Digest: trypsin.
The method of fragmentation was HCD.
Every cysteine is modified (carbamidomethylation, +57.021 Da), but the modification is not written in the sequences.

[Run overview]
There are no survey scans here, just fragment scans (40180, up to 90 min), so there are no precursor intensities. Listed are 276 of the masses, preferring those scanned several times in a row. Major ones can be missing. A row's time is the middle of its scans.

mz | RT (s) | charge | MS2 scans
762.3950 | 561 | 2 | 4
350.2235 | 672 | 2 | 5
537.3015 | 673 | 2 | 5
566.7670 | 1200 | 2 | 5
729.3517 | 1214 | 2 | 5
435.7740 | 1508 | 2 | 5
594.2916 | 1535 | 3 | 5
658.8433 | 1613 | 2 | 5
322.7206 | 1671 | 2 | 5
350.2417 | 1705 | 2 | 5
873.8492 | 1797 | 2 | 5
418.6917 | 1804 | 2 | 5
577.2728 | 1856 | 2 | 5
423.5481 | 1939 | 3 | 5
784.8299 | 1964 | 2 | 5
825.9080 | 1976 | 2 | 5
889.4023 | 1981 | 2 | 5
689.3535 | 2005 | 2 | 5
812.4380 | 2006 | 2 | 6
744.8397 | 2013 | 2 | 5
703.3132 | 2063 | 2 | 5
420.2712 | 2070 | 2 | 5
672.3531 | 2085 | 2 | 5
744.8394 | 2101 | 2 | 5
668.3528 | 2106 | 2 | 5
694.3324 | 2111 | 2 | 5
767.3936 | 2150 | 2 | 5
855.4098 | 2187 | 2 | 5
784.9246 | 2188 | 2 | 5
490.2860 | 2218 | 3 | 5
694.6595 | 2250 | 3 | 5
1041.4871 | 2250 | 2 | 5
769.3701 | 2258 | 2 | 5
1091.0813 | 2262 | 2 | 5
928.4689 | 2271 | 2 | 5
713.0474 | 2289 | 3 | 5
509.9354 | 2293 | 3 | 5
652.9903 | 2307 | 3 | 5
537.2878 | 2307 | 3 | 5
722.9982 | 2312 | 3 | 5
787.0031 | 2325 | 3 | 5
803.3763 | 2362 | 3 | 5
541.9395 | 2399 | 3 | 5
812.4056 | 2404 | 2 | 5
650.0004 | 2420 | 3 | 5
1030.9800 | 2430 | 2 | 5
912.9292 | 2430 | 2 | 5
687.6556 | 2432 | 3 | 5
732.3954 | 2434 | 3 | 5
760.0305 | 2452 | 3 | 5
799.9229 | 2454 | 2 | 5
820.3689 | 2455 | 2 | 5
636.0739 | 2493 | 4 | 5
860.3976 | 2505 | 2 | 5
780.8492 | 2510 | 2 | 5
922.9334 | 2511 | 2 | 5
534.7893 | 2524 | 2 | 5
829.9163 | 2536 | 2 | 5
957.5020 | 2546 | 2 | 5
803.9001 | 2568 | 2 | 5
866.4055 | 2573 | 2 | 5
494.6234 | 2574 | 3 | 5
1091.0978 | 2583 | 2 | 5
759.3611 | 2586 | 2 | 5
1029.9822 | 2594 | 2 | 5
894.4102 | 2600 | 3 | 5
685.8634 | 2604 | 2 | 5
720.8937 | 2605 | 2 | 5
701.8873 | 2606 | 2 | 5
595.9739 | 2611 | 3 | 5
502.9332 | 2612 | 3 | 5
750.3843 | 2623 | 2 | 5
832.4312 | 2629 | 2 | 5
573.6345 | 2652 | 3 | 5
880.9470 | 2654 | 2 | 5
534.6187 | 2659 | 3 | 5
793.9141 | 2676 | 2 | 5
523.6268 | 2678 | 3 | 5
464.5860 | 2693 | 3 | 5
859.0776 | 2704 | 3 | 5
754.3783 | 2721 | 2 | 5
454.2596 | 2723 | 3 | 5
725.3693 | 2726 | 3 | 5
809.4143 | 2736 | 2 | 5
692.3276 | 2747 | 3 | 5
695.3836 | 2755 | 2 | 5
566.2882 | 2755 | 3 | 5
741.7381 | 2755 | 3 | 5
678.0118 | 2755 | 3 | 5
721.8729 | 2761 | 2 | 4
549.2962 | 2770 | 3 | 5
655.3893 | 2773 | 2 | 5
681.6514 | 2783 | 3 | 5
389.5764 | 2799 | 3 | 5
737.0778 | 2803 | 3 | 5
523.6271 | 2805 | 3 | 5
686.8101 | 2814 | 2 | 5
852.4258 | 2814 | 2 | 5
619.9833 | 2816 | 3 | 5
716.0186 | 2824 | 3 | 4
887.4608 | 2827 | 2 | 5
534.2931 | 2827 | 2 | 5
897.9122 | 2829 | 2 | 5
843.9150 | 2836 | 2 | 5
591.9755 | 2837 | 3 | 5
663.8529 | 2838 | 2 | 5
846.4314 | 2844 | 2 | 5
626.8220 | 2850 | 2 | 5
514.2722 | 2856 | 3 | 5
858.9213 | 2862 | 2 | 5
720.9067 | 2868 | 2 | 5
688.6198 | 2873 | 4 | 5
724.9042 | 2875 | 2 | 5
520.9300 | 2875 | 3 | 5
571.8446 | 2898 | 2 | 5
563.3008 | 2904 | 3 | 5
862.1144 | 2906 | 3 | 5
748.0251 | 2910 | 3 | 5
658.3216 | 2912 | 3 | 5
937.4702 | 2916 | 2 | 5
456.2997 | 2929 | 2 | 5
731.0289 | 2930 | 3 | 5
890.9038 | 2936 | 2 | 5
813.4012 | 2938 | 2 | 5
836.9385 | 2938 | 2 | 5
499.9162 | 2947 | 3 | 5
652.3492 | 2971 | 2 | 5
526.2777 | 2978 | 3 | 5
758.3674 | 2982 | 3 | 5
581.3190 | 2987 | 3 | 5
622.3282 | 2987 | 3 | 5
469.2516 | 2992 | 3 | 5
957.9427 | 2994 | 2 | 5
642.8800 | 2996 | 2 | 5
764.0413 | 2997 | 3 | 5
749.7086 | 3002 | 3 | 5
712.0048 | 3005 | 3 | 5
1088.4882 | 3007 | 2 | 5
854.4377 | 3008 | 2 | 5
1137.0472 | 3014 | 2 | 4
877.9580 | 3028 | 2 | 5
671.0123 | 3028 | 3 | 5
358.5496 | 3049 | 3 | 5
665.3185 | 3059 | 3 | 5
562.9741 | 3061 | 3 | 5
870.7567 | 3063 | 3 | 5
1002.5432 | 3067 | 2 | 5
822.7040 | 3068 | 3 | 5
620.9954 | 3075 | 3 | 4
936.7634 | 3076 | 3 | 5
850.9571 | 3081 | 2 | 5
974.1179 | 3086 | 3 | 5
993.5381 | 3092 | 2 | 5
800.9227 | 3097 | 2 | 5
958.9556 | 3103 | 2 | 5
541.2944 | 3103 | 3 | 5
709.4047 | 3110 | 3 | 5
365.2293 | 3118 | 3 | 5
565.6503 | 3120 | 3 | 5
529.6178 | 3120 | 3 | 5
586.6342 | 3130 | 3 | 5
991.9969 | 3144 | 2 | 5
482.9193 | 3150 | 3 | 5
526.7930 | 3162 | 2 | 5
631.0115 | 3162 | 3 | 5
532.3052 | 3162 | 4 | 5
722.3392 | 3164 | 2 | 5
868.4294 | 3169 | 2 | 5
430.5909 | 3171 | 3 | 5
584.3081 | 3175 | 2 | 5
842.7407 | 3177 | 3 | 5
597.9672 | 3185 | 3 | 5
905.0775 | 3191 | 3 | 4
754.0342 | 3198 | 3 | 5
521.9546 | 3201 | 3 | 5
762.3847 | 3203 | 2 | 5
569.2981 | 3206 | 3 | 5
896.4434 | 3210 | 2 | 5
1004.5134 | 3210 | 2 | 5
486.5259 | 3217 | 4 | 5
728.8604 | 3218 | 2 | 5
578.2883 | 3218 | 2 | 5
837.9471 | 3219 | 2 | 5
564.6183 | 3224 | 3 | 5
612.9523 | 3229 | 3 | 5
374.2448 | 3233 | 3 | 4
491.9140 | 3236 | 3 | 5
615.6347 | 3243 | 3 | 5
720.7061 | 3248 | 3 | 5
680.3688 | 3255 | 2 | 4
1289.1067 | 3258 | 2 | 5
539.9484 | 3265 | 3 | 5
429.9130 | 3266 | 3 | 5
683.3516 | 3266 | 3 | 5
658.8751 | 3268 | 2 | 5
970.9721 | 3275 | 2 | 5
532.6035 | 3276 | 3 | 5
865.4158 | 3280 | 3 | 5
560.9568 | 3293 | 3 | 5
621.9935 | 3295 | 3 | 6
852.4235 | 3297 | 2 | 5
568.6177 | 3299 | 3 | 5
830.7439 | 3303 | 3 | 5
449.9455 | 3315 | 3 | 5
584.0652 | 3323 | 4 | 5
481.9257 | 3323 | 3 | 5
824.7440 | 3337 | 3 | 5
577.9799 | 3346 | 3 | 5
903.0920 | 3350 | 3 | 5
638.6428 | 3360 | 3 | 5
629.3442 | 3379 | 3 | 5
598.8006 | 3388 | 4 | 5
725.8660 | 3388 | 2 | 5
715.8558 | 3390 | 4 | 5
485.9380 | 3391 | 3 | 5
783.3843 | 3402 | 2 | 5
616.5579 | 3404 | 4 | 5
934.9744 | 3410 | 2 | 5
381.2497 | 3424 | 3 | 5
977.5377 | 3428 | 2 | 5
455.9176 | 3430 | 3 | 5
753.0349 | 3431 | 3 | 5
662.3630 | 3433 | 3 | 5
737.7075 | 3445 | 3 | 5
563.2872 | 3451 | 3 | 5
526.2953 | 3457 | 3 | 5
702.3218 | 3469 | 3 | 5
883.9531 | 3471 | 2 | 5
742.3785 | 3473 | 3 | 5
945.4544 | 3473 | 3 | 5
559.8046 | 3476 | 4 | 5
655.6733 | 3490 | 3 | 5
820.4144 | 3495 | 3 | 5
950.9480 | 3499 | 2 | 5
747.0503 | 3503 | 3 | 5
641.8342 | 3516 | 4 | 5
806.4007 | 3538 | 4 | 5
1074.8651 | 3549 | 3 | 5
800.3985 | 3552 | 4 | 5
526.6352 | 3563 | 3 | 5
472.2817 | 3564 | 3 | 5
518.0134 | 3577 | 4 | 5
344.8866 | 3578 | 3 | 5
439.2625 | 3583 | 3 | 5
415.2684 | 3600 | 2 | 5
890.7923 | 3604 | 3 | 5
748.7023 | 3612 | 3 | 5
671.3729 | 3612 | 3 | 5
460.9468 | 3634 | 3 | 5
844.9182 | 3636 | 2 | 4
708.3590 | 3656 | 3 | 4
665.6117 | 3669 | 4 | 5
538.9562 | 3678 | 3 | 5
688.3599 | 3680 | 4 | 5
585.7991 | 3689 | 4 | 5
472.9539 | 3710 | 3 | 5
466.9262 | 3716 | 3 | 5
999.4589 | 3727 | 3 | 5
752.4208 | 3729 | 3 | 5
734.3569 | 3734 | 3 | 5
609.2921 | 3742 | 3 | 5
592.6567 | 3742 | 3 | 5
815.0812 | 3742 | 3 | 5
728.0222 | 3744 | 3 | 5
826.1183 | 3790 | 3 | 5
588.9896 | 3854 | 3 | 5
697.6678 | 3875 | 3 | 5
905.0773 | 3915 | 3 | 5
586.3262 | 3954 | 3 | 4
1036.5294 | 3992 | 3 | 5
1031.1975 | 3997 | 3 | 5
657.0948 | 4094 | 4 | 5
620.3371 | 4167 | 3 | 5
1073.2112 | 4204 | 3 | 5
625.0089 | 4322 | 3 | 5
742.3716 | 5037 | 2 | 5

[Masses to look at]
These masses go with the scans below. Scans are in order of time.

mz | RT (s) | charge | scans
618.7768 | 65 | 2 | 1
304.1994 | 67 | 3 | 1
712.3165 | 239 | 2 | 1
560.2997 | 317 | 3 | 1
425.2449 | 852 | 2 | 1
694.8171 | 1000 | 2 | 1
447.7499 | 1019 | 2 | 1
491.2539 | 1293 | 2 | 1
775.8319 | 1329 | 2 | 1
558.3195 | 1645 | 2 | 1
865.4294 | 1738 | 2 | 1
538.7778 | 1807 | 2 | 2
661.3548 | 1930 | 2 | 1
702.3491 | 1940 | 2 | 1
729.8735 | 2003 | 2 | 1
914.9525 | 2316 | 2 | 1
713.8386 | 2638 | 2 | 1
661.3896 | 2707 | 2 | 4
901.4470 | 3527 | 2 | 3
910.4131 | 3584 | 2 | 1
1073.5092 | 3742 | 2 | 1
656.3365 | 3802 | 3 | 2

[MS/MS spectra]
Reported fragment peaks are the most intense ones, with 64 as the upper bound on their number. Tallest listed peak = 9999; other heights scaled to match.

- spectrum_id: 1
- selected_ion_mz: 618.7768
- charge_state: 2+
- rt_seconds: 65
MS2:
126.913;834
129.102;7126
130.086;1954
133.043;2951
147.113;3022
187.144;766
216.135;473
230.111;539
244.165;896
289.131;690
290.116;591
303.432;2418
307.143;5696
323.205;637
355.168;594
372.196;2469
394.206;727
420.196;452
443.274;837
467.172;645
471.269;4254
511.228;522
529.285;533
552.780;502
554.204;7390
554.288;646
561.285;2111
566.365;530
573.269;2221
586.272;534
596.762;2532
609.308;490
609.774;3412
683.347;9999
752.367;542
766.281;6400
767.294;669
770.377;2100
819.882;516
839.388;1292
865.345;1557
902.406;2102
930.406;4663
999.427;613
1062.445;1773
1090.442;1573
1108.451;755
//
Peaks accounted for: {"147.113": "y1", "307.143": "y2", "467.172": "y3", "554.204": "y4", "766.281": "y6", "865.345": "y7", "511.228": "y8 2+", "372.196": "b3", "471.269": "b4", "683.347": "b6", "770.377": "b7", "930.406": "b8", "1090.442": "b9", "129.102": "y1-H2O", "130.086": "y1-NH3", "289.131": "y2-H2O", "290.116": "y2-NH3", "355.168": "b3-NH3", "752.367": "b7-H2O", "443.274": "a4", "902.406": "a8", "1062.445": "a9", "609.774": "precursor-H2O 2+", "133.043": "imm(C(cam))"}
Peptide call: TNRVPDSCCK
How sure: high

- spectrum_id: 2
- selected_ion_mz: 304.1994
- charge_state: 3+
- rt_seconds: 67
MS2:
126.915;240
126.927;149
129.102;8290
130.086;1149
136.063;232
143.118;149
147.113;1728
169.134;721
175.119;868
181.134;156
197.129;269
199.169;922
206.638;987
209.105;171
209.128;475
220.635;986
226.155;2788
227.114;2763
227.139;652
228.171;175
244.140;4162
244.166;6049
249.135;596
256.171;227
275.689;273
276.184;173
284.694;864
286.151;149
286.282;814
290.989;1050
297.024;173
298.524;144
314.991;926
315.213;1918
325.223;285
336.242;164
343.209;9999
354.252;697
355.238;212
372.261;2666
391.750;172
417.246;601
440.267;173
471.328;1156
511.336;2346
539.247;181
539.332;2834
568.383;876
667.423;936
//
Peaks accounted for: {"147.113": "y1", "244.166": "y2", "372.261": "y3", "471.328": "y4", "568.383": "y5", "284.694": "y5 2+", "244.140": "b2", "343.209": "b3", "440.267": "b4", "220.635": "b4 2+", "539.332": "b5", "667.423": "b6", "129.102": "y1-H2O", "130.086": "y1-NH3", "226.155": "y2-H2O", "227.139": "y2-NH3", "354.252": "y3-H2O", "355.238": "y3-NH3", "276.184": "y5-NH3 2+", "227.114": "b2-NH3", "315.213": "a3", "511.336": "a5", "298.524": "precursor-NH3 3+", "169.134": "internal VP-CO", "197.129": "internal VP", "228.171": "internal VK", "325.223": "internal PVK"}
Peptide call: SRVPVKPK
How sure: high

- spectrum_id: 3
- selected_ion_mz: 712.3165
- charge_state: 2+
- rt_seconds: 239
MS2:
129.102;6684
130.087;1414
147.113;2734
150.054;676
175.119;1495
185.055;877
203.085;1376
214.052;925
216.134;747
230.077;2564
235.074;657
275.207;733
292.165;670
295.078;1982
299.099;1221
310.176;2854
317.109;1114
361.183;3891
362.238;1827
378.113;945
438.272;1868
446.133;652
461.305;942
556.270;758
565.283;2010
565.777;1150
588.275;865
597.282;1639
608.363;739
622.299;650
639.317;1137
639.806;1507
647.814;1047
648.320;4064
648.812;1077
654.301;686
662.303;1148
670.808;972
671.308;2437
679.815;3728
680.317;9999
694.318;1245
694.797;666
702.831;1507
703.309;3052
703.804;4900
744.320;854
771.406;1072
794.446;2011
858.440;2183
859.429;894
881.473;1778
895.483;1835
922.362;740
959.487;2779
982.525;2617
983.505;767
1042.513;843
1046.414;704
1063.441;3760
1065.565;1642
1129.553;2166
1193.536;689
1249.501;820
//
Peaks accounted for: {"147.113": "y1", "310.176": "y2", "438.272": "y3", "794.446": "y7", "881.473": "y8", "982.525": "y9", "1129.553": "y10", "565.283": "y10 2+", "295.078": "b2", "129.102": "y1-H2O", "130.087": "y1-NH3", "292.165": "y2-H2O", "1065.565": "y10-CH4SO", "378.113": "b3-CH4SO", "922.362": "b9-CH4SO", "680.317": "precursor-CH4SO 2+", "703.309": "precursor-H2O 2+", "703.804": "precursor-NH3 2+"}
Peptide call: MM[Dioxidation]M[Oxidation]TSGEAVKYK
How sure: low
Other candidates: M[Dioxidation]MM[Oxidation]TSGEAVKYK (very low)
Same sequence; the site is what is uncertain.

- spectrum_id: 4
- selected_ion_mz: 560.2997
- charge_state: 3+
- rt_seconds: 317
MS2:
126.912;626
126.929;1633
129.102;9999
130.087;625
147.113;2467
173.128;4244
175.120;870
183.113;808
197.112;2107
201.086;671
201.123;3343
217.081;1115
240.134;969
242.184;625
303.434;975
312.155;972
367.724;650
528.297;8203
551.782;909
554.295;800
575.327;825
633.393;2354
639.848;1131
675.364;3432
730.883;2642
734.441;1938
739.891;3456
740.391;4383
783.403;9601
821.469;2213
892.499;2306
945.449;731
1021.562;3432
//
Peaks accounted for: {"147.113": "y1", "633.393": "y6", "734.441": "y7", "367.724": "y7 2+", "821.469": "y8", "1021.562": "y10", "575.327": "y11 2+", "639.848": "y12 2+", "675.364": "y13 2+", "739.891": "y14 2+", "783.403": "y15 2+", "201.123": "b2", "945.449": "b9", "129.102": "y1-H2O", "130.087": "y1-NH3", "730.883": "y14-H2O 2+", "183.113": "b2-H2O", "312.155": "b3-H2O", "173.128": "a2", "554.295": "precursor-H2O 3+", "201.086": "internal EA", "217.081": "internal SE", "242.184": "internal LK", "740.391": "y14 2+ isotope"}
Peptide call: LSEAEKEASTGSTLKK
How sure: high

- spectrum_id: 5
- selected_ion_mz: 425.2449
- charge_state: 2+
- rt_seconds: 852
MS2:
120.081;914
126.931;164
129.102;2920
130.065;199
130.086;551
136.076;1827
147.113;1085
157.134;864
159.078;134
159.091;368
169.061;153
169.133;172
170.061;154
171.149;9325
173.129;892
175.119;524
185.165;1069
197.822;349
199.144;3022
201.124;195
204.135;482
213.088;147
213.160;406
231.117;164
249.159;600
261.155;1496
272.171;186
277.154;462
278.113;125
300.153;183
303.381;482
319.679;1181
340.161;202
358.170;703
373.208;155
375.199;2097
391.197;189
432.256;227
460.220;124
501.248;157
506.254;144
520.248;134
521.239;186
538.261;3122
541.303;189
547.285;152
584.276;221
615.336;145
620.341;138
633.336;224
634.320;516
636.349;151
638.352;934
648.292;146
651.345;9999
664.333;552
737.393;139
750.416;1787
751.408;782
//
Peaks accounted for: {"147.113": "y1", "204.135": "y2", "261.155": "y3", "375.199": "y4", "538.261": "y5", "651.345": "y6", "750.416": "y7", "199.144": "b2", "129.102": "y1-H2O", "130.086": "y1-NH3", "358.170": "y4-NH3", "521.239": "y5-NH3", "634.320": "y6-NH3", "171.149": "a2", "185.165": "internal VL-CO", "213.160": "internal VL", "249.159": "internal LY-CO", "277.154": "internal LY", "278.113": "internal YN", "391.197": "internal LYN", "136.076": "imm(Y)"}
Peptide call: VVLYNGGK
How sure: high

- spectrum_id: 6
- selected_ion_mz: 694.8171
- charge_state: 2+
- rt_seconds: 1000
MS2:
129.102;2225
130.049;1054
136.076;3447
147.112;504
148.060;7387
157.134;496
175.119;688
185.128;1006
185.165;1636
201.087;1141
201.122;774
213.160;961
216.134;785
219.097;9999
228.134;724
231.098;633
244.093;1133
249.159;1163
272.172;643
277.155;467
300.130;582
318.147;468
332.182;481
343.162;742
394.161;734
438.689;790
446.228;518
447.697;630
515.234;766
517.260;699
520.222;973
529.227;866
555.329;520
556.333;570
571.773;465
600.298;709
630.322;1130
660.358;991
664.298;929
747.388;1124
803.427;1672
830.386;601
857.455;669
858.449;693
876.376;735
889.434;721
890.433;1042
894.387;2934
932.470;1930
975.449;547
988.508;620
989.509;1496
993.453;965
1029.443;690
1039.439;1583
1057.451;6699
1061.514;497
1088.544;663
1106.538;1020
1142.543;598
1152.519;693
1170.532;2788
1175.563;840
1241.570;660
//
Peaks accounted for: {"148.060": "y1", "219.097": "y2", "332.182": "y3", "216.134": "b2", "446.228": "b4", "517.260": "b5", "664.298": "b6", "894.387": "b8", "447.697": "b8 2+", "1057.451": "b9", "529.227": "b9 2+", "1170.532": "b10", "1241.570": "b11", "130.049": "y1-H2O", "201.087": "y2-H2O", "600.298": "b6-CH4SO", "830.386": "b8-CH4SO", "876.376": "b8-H2O", "438.689": "b8-H2O 2+", "993.453": "b9-CH4SO", "1039.439": "b9-H2O", "520.222": "b9-H2O 2+", "1106.538": "b10-CH4SO", "1152.519": "b10-H2O", "1142.543": "a10", "157.134": "internal IA-CO", "185.128": "internal IA", "231.098": "internal ET", "249.159": "internal YI-CO", "277.155": "internal YI", "394.161": "internal TEY", "136.076": "imm(Y)"}
Peptide call: SKETAM[Oxidation]TEYIAE
How sure: high

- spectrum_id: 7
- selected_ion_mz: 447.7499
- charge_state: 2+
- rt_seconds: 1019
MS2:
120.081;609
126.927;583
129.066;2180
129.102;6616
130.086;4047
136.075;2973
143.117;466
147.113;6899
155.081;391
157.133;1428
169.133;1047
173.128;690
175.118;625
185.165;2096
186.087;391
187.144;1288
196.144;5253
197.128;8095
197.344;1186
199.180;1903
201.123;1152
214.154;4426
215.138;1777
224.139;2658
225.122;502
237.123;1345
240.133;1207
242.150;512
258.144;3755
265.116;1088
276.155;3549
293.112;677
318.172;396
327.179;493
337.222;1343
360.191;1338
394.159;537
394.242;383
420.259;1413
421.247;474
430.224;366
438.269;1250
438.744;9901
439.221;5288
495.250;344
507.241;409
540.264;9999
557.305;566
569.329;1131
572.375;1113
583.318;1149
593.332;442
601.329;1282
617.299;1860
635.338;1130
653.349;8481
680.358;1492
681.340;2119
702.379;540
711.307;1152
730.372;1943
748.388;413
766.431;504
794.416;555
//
Peaks accounted for: {"147.113": "y1", "276.155": "y2", "439.221": "y3", "540.264": "y4", "653.349": "y5", "327.179": "y5 2+", "766.431": "y6", "242.150": "b2", "748.388": "b6", "129.102": "y1-H2O", "130.086": "y1-NH3", "258.144": "y2-H2O", "635.338": "y5-H2O", "318.172": "y5-H2O 2+", "224.139": "b2-H2O", "225.122": "b2-NH3", "337.222": "b3-H2O", "438.269": "b4-H2O", "601.329": "b5-H2O", "730.372": "b6-H2O", "214.154": "a2", "438.744": "precursor-H2O 2+", "187.144": "internal LT-CO", "197.128": "internal LT-H2O", "215.138": "internal LT", "237.123": "internal TY-CO", "265.116": "internal TY", "293.112": "internal YE", "394.159": "internal TYE", "507.241": "internal LTYE", "136.075": "imm(Y)"}
Peptide call: QILTYEK
How sure: high

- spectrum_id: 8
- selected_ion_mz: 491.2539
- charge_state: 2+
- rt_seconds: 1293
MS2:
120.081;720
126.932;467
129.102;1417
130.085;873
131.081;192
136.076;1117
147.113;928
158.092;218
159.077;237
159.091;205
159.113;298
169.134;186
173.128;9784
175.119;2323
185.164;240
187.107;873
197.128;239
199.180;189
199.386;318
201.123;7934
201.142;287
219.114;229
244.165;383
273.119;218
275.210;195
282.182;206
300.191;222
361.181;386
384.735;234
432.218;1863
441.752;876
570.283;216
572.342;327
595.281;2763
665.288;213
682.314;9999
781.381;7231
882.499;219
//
Peaks accounted for: {"175.119": "y1", "361.181": "y3", "432.218": "y4", "595.281": "y5", "682.314": "y6", "781.381": "y7", "201.123": "b2", "300.191": "b3", "158.092": "y1-NH3", "273.119": "y2-NH3", "665.288": "y6-NH3", "282.182": "b3-H2O", "173.128": "a2", "159.113": "internal VS-CO", "187.107": "internal VS", "136.076": "imm(Y)"}
Peptide call: SLVSYAADR
How sure: high

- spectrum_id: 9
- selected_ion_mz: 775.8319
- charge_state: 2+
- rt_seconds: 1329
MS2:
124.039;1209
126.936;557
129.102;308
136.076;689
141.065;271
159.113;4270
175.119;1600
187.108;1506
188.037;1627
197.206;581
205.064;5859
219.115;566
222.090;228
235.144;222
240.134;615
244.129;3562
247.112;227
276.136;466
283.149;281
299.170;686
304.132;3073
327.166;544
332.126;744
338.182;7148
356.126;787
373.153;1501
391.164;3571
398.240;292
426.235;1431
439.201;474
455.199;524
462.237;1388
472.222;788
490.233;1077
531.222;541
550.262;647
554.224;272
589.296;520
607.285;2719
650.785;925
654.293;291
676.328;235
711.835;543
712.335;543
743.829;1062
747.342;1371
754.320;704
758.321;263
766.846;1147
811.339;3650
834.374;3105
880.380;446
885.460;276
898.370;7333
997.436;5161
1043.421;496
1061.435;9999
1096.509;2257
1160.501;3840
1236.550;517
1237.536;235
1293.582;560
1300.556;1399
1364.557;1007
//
Peaks accounted for: {"175.119": "y1", "338.182": "y2", "550.262": "y4", "607.285": "y5", "754.320": "y6", "811.339": "y7", "898.370": "y8", "1061.435": "y9", "531.222": "y9 2+", "1160.501": "y10", "1364.557": "y12", "187.108": "b2", "244.129": "b3", "391.164": "b4", "490.233": "b5", "747.342": "y7-CH4SO", "834.374": "y8-CH4SO", "997.436": "y9-CH4SO", "1043.421": "y9-H2O", "1096.509": "y10-CH4SO", "1300.556": "y12-CH4SO", "327.166": "b4-CH4SO", "373.153": "b4-H2O", "426.235": "b5-CH4SO", "472.222": "b5-H2O", "589.296": "b6-CH4SO", "676.328": "b7-CH4SO", "880.380": "b9-CH4SO", "159.113": "a2", "462.237": "a5", "205.064": "internal GM[Oxidation]", "219.115": "internal M[Oxidation]V-CO", "247.112": "internal M[Oxidation]V", "304.132": "internal VGM[Oxidation]", "136.076": "imm(Y)"}
Peptide call: SVGM[Oxidation]VYSGM[Oxidation]GPDYR
How sure: high

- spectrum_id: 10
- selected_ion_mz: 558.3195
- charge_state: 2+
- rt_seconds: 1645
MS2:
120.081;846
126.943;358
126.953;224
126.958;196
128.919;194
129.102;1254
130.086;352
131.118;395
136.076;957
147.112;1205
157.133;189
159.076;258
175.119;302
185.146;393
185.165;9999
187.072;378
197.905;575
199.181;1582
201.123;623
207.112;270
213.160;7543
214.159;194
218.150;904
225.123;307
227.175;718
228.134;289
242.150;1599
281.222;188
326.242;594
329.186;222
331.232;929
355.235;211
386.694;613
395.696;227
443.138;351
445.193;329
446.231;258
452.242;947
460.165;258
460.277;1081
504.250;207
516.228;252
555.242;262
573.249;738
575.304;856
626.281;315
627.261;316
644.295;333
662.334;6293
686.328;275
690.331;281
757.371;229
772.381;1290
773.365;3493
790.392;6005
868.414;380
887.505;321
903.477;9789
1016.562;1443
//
Peaks accounted for: {"147.112": "y1", "218.150": "y2", "331.232": "y3", "460.277": "y4", "575.304": "y5", "662.334": "y6", "790.392": "y7", "395.696": "y7 2+", "903.477": "y8", "452.242": "y8 2+", "1016.562": "y9", "213.160": "b2", "326.242": "b3", "129.102": "y1-H2O", "130.086": "y1-NH3", "201.123": "y2-NH3", "772.381": "y7-H2O", "773.365": "y7-NH3", "386.694": "y7-H2O 2+", "185.165": "a2", "199.181": "internal LI-CO", "227.175": "internal LI", "242.150": "internal IQ", "355.235": "internal LIQ", "445.193": "internal SDEL", "460.165": "internal QSDE"}
Peptide call: VLIQSDELAK
How sure: high

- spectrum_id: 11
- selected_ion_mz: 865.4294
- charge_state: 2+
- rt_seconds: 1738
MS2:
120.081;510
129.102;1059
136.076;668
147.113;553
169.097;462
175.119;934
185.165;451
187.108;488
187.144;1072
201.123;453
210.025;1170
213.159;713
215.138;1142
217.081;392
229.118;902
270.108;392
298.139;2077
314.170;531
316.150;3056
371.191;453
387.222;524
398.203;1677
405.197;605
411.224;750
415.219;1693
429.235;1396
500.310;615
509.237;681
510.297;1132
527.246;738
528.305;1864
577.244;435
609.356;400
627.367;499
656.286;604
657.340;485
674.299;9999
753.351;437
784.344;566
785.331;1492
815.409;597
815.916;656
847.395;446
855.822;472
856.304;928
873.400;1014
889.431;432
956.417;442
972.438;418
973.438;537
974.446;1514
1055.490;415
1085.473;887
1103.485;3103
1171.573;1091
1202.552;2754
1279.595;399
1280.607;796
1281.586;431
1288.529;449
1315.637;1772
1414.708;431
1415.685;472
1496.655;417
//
Peaks accounted for: {"405.197": "y3", "577.244": "y5", "674.299": "y6", "873.400": "y8", "974.446": "y9", "1103.485": "y10", "1202.552": "y11", "1315.637": "y12", "1414.708": "y13", "187.108": "b2", "316.150": "b3", "415.219": "b4", "528.305": "b5", "627.367": "b6", "656.286": "y6-H2O", "784.344": "y7-H2O", "785.331": "y7-NH3", "1085.473": "y10-H2O", "169.097": "b2-H2O", "298.139": "b3-H2O", "510.297": "b5-H2O", "609.356": "b6-H2O", "387.222": "a4", "500.310": "a5", "185.165": "internal VL-CO", "201.123": "internal EV-CO", "213.159": "internal VL", "217.081": "internal SE", "229.118": "internal EV", "270.108": "internal PGD", "398.203": "internal TAQP", "429.235": "internal SEVL", "527.246": "internal PGDKE"}
Peptide call: VSEVLVETAQPGDKEE
How sure: high

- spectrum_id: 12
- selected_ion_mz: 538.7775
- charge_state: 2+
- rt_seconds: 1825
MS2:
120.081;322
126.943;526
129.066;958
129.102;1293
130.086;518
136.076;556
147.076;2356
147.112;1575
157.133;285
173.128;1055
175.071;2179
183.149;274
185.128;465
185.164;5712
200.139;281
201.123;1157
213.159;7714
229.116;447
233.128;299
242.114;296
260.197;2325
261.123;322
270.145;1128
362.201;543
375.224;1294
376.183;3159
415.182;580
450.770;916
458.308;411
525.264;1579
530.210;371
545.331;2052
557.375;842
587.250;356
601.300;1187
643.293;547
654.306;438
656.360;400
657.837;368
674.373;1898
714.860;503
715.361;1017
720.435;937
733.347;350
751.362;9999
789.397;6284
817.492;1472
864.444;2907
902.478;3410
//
Peaks accounted for: {"147.112": "y1", "260.197": "y2", "375.224": "y3", "545.331": "y5", "674.373": "y6", "789.397": "y7", "902.478": "y8", "175.071": "b2", "129.102": "y1-H2O", "130.086": "y1-NH3", "656.360": "y6-H2O", "270.145": "b3-H2O", "147.076": "a2", "415.182": "internal LDEG"}
Peptide call: SSLDEGIDLK
How sure: high

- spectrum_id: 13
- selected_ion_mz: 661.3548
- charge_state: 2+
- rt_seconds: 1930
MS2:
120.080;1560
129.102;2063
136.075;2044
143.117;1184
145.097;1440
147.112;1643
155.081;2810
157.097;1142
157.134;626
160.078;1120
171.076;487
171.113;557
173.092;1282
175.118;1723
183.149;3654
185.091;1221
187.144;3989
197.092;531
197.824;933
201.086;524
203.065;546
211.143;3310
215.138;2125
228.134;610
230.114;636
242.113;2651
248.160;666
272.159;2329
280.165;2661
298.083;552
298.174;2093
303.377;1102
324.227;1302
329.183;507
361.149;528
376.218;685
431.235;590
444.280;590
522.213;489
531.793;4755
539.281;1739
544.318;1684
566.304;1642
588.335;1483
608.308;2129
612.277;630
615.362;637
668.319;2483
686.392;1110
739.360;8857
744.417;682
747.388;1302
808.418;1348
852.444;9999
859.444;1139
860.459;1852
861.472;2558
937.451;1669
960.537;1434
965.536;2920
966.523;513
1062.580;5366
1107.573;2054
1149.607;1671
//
Peaks accounted for: {"147.112": "y1", "376.218": "y4", "539.281": "y5", "668.319": "y6", "739.360": "y7", "852.444": "y8", "965.536": "y9", "1062.580": "y10", "531.793": "y10 2+", "1149.607": "y11", "173.092": "b2", "129.102": "y1-H2O", "272.159": "y3-NH3", "566.304": "y11-H2O 2+", "155.081": "b2-H2O", "242.113": "b3-H2O", "145.097": "a2", "157.097": "internal SP-CO", "183.149": "internal PL-CO", "185.091": "internal SP", "201.086": "internal AE", "211.143": "internal PL", "230.114": "internal SAA", "280.165": "internal SPL-H2O", "298.174": "internal SPL", "324.227": "internal PLL", "136.075": "imm(Y)"}
Peptide call: ATSPLLAEYSAAK
How sure: high

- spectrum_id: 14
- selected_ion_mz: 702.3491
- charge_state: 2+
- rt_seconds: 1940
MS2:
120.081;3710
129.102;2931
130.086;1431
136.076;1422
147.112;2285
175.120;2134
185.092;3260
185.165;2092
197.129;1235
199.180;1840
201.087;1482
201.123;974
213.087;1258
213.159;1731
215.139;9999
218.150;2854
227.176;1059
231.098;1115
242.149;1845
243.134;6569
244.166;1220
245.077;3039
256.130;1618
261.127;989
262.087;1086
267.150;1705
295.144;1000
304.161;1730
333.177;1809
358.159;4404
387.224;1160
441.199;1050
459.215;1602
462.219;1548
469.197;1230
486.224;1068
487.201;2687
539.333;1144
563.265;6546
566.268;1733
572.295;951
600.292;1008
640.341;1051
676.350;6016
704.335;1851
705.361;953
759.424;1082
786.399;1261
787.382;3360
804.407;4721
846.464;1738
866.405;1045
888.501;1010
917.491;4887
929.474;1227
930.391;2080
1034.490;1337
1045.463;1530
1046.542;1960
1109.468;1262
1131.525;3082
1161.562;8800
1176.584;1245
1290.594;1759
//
Peaks accounted for: {"147.112": "y1", "218.150": "y2", "333.177": "y3", "462.219": "y4", "563.265": "y5", "676.350": "y6", "804.407": "y7", "917.491": "y8", "1046.542": "y9", "1161.562": "y10", "1290.594": "y11", "243.134": "b2", "358.159": "b3", "487.201": "b4", "600.292": "b5", "129.102": "y1-H2O", "130.086": "y1-NH3", "201.123": "y2-NH3", "786.399": "y7-H2O", "787.382": "y7-NH3", "469.197": "b4-H2O", "215.139": "a2", "572.295": "a5", "213.087": "internal TE-H2O", "231.098": "internal TE", "242.149": "internal LQ", "245.077": "internal ED"}
Peptide call: LEDELQITEDAK
How sure: high

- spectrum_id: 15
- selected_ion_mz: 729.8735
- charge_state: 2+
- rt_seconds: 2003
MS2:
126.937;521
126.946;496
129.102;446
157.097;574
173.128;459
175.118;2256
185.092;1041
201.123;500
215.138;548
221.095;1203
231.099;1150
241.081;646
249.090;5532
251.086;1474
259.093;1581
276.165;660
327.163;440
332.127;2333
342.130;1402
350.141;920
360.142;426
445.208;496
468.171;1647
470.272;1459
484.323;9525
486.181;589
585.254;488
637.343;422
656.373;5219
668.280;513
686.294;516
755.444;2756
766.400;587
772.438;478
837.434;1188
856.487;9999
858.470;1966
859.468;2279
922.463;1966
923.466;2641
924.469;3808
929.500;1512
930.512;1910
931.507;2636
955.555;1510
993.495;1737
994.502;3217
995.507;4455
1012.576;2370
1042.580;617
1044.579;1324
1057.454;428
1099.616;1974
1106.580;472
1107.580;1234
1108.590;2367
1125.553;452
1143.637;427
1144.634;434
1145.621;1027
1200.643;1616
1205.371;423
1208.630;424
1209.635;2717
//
Peaks accounted for: {"175.118": "y1", "484.323": "y4", "656.373": "y6", "755.444": "y7", "856.487": "y8", "955.555": "y9", "1012.576": "y10", "1099.616": "y11", "1200.643": "y12", "259.093": "b2", "360.142": "b3", "241.081": "b2-H2O", "342.130": "b3-H2O", "486.181": "b5-H2O", "585.254": "b6-H2O", "686.294": "b7-H2O", "231.099": "a2", "129.102": "internal GV-CO", "157.097": "internal GV", "173.128": "internal VT-CO", "201.123": "internal VT"}
Peptide call: EETSGVTVGDPVLR
How sure: high

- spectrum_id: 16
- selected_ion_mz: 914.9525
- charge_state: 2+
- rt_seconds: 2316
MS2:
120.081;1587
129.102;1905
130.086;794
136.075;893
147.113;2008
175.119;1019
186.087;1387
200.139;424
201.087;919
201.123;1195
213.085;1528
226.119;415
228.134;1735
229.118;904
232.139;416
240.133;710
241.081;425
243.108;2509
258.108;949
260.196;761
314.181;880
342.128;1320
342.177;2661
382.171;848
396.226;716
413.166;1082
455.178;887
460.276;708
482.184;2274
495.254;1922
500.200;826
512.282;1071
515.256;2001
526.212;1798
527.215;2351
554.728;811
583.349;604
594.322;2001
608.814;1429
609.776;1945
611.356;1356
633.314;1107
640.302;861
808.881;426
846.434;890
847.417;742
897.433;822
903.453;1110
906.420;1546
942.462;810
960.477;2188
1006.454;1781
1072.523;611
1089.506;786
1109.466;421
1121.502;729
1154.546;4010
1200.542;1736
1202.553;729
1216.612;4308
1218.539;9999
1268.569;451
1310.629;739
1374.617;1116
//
Peaks accounted for: {"175.119": "y1", "232.139": "y2", "515.256": "y5", "1006.454": "y10", "1218.539": "y12", "609.776": "y12 2+", "1374.617": "y14", "186.087": "b2", "243.108": "b3", "342.177": "b4", "512.282": "b6", "611.356": "b7", "942.462": "y10-CH4SO", "1154.546": "y12-CH4SO", "1310.629": "y14-CH4SO", "495.254": "b6-NH3", "594.322": "b7-NH3", "314.181": "a4", "228.134": "internal AGV"}
Peptide call: NAGVLGVPN[Deamidated]GSTM[Oxidation]VPGEGR
How sure: high

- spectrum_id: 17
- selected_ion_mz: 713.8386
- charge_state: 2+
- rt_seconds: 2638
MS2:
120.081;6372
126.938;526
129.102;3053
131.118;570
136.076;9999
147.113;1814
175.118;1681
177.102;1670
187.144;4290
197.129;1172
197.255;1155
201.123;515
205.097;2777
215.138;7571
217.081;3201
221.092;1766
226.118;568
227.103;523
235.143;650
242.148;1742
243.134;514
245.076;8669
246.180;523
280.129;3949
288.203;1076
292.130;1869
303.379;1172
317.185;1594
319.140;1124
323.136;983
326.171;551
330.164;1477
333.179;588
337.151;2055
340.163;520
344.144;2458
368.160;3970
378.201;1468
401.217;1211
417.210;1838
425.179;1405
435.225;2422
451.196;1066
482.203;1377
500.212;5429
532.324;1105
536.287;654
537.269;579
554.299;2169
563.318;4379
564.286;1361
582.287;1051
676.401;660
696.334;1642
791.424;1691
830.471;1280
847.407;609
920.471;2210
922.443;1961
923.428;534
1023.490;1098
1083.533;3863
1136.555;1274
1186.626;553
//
Peaks accounted for: {"147.113": "y1", "246.180": "y2", "563.318": "y5", "676.401": "y6", "791.424": "y7", "920.471": "y8", "1083.533": "y9", "245.076": "b2", "344.144": "b3", "129.102": "y1-H2O", "217.081": "a2", "326.171": "internal DLP", "417.210": "internal PGYV", "136.076": "imm(Y)"}
Peptide call: DEVYEDLPGYVK
How sure: high

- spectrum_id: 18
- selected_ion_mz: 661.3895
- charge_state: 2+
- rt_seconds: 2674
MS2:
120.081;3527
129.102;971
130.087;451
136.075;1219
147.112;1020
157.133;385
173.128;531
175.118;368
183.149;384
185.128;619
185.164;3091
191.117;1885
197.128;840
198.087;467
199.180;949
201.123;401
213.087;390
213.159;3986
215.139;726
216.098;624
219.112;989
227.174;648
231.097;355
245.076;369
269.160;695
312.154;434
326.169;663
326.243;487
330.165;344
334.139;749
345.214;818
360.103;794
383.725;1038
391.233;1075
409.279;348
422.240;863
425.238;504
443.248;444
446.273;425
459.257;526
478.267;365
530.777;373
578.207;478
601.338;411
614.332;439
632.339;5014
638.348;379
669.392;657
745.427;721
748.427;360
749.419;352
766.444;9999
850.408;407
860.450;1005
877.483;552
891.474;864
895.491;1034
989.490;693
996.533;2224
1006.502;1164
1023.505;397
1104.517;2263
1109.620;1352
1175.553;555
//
Peaks accounted for: {"147.112": "y1", "345.214": "y3", "459.257": "y4", "669.392": "y6", "766.444": "y7", "383.725": "y7 2+", "895.491": "y8", "996.533": "y9", "1109.620": "y10", "213.159": "b2", "326.243": "b3", "129.102": "y1-H2O", "130.087": "y1-NH3", "748.427": "y7-H2O", "749.419": "y7-NH3", "877.483": "y8-H2O", "409.279": "b4-H2O", "185.164": "a2", "197.128": "internal LT-H2O", "199.180": "internal LL-CO", "213.087": "internal TE-H2O", "215.139": "internal LT", "227.174": "internal LL", "231.097": "internal TE", "422.240": "internal PPLN"}
Peptide call: VLLTEPPLNPTK
How sure: high

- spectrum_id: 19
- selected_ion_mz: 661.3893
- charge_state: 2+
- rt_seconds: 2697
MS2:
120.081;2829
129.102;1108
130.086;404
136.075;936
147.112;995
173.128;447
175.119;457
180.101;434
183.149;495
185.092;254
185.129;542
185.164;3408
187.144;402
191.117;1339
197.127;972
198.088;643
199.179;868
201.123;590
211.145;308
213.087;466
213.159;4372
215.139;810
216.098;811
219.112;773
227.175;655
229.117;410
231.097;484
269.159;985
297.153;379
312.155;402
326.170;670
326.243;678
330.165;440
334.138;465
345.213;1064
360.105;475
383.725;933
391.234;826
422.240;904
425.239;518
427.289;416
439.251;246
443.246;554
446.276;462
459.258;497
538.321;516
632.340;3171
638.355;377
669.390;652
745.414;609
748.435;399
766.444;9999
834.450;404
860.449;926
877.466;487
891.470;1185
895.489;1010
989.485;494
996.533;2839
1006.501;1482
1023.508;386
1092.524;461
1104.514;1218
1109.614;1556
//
Same precursor as scan 18 and at about the same time. Recurring here: scan 18's y3, y4, y6, y7, y7 2+, y8, y9 and y10.
Peaks accounted for: {"147.112": "y1", "345.213": "y3", "459.258": "y4", "669.390": "y6", "766.444": "y7", "383.725": "y7 2+", "895.489": "y8", "996.533": "y9", "1109.614": "y10", "213.159": "b2", "326.243": "b3", "427.289": "b4", "129.102": "y1-H2O", "130.086": "y1-NH3", "748.435": "y7-H2O", "538.321": "b5-H2O", "185.164": "a2", "183.149": "internal PL-CO", "187.144": "internal LT-CO", "197.127": "internal LT-H2O", "199.179": "internal LL-CO", "211.145": "internal PL", "213.087": "internal TE-H2O", "215.139": "internal LT", "227.175": "internal LL", "231.097": "internal TE", "422.240": "internal PPLN"}
Peptide call: VLLTEPPLNPTK
How sure: high

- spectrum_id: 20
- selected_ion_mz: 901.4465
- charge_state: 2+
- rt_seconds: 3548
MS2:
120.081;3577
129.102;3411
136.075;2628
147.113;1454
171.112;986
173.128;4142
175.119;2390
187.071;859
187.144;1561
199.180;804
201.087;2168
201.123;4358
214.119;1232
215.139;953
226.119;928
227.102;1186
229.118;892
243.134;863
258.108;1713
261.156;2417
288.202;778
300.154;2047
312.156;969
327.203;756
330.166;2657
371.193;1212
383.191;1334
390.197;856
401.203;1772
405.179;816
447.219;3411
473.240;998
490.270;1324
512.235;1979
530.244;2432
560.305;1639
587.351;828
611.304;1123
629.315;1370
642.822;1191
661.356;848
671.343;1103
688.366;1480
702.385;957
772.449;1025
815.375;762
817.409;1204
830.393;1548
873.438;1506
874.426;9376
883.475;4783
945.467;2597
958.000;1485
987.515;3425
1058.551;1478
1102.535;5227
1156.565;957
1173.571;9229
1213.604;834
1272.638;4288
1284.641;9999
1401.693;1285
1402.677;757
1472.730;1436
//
Peaks accounted for: {"175.119": "y1", "288.202": "y2", "587.351": "y5", "702.385": "y6", "817.409": "y7", "874.426": "y8", "945.467": "y9", "473.240": "y9 2+", "1058.551": "y10", "1284.641": "y12", "642.822": "y12 2+", "171.112": "b2", "300.154": "b3", "371.193": "b4", "258.108": "internal GEA", "405.179": "internal GEAF", "120.081": "imm(F)"}
Peptide call: LGEAFPELAGDDAVEIR
How sure: fairly high

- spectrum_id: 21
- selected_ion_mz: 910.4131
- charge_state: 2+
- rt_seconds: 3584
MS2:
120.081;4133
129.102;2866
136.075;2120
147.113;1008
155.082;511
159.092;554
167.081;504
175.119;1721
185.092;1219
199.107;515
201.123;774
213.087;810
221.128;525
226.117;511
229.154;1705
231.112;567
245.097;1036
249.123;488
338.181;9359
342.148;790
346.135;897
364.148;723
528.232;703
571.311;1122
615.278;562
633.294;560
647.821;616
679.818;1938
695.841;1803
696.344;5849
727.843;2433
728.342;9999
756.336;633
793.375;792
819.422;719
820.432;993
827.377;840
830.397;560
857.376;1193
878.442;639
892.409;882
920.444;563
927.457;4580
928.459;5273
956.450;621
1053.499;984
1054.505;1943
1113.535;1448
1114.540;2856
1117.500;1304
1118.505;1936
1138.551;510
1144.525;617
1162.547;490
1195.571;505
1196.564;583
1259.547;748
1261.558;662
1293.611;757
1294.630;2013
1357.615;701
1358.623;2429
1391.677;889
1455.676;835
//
Peaks accounted for: {"175.119": "y1", "338.181": "y2", "830.397": "y6", "927.457": "y7", "1113.535": "y8", "1357.615": "y10", "727.843": "y11 2+", "249.123": "b2", "364.148": "b3", "1196.564": "y9-CH4SO", "695.841": "y11-CH4SO 2+", "827.377": "y13-NH3 2+", "231.112": "b2-H2O", "346.135": "b3-H2O", "221.128": "a2", "342.148": "internal PPM[Oxidation]", "120.081": "imm(F)", "136.075": "imm(Y)", "159.092": "imm(W)", "696.344": "y11-CH4SO 2+ isotope", "728.342": "y11 2+ isotope", "928.459": "y7 isotope", "1114.540": "y8 isotope", "1358.623": "y10 isotope"}
Peptide call: FTDPPM[Oxidation]WPYTLDYR at M+2
How sure: fairly high

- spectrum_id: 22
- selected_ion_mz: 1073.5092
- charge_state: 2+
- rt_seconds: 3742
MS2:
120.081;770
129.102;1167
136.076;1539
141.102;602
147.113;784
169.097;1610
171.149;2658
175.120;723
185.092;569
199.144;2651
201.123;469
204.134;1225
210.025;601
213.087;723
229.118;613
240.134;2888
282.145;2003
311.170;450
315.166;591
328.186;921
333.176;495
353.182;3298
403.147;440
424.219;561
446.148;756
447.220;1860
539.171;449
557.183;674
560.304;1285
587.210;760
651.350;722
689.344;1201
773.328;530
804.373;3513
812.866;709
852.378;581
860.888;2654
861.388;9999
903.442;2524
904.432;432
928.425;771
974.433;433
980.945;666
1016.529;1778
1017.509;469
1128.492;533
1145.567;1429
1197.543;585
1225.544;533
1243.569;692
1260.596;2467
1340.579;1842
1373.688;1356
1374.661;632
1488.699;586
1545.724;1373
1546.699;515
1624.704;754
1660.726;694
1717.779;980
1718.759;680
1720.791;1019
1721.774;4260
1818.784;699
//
Peaks accounted for: {"147.113": "y1", "204.134": "y2", "333.176": "y3", "447.220": "y4", "560.304": "y5", "689.344": "y6", "804.373": "y7", "903.442": "y8", "1016.529": "y9", "1145.567": "y10", "1260.596": "y11", "1373.688": "y12", "1488.699": "y13", "1545.724": "y14", "1717.779": "y16", "974.433": "y18 2+", "199.144": "b2", "328.186": "b3", "773.328": "b8", "1243.569": "b12", "129.102": "y1-H2O", "315.166": "y3-H2O", "171.149": "a2", "403.147": "internal ETGD"}
Peptide call: VVETGDGDLDELVDELNEGK
How sure: high

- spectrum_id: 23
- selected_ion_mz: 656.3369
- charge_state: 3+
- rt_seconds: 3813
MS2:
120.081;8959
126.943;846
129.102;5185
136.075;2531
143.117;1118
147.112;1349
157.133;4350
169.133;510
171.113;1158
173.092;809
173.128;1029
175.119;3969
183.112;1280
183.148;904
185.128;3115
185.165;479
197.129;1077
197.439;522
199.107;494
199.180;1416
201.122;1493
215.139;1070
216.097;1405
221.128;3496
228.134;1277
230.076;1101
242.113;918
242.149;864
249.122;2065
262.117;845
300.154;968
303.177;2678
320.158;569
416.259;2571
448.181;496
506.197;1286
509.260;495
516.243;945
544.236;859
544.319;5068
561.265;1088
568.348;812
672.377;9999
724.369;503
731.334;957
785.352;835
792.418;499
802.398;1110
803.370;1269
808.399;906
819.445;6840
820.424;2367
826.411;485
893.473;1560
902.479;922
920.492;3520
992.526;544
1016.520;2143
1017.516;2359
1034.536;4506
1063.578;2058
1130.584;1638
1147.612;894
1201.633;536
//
Peaks accounted for: {"175.119": "y1", "303.177": "y2", "416.259": "y3", "544.319": "y4", "672.377": "y5", "819.445": "y6", "920.492": "y7", "1034.536": "y8", "1147.612": "y9", "185.128": "b2", "300.154": "b3", "561.265": "b5", "902.479": "y7-H2O", "1016.520": "y8-H2O", "1017.516": "y8-NH3", "509.260": "y8-NH3 2+", "1130.584": "y9-NH3", "1201.633": "y10-NH3", "544.236": "b5-NH3", "731.334": "b7-H2O", "157.133": "a2", "173.092": "internal TA", "216.097": "internal NT", "221.128": "internal TF-CO", "228.134": "internal LN", "230.076": "internal DN", "242.149": "internal QL", "249.122": "internal TF", "262.117": "internal NF", "448.181": "internal ADNF", "120.081": "imm(F)"}
Peptide call: LADNFSTALNTFQQLQR
How sure: high

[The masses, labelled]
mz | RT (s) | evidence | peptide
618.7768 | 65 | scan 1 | TNRVPDSCCK
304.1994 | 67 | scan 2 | SRVPVKPK
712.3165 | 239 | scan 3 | MM[Dioxidation]M[Oxidation]TSGEAVKYK (site uncertain)
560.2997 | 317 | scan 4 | LSEAEKEASTGSTLKK
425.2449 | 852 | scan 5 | VVLYNGGK
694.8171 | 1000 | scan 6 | SKETAM[Oxidation]TEYIAE
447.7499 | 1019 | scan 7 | QILTYEK
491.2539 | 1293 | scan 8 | SLVSYAADR
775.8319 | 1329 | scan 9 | SVGM[Oxidation]VYSGM[Oxidation]GPDYR
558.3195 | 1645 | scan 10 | VLIQSDELAK
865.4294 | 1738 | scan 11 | VSEVLVETAQPGDKEE
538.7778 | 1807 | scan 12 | SSLDEGIDLK
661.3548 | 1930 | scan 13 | ATSPLLAEYSAAK
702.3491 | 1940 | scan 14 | LEDELQITEDAK
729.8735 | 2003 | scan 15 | EETSGVTVGDPVLR
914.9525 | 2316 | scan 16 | NAGVLGVPN[Deamidated]GSTM[Oxidation]VPGEGR
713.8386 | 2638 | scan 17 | DEVYEDLPGYVK
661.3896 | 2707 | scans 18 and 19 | VLLTEPPLNPTK
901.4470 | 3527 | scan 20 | LGEAFPELAGDDAVEIR
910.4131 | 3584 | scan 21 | FTDPPM[Oxidation]WPYTLDYR at M+2
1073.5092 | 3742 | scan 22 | VVETGDGDLDELVDELNEGK
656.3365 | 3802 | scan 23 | LADNFSTALNTFQQLQR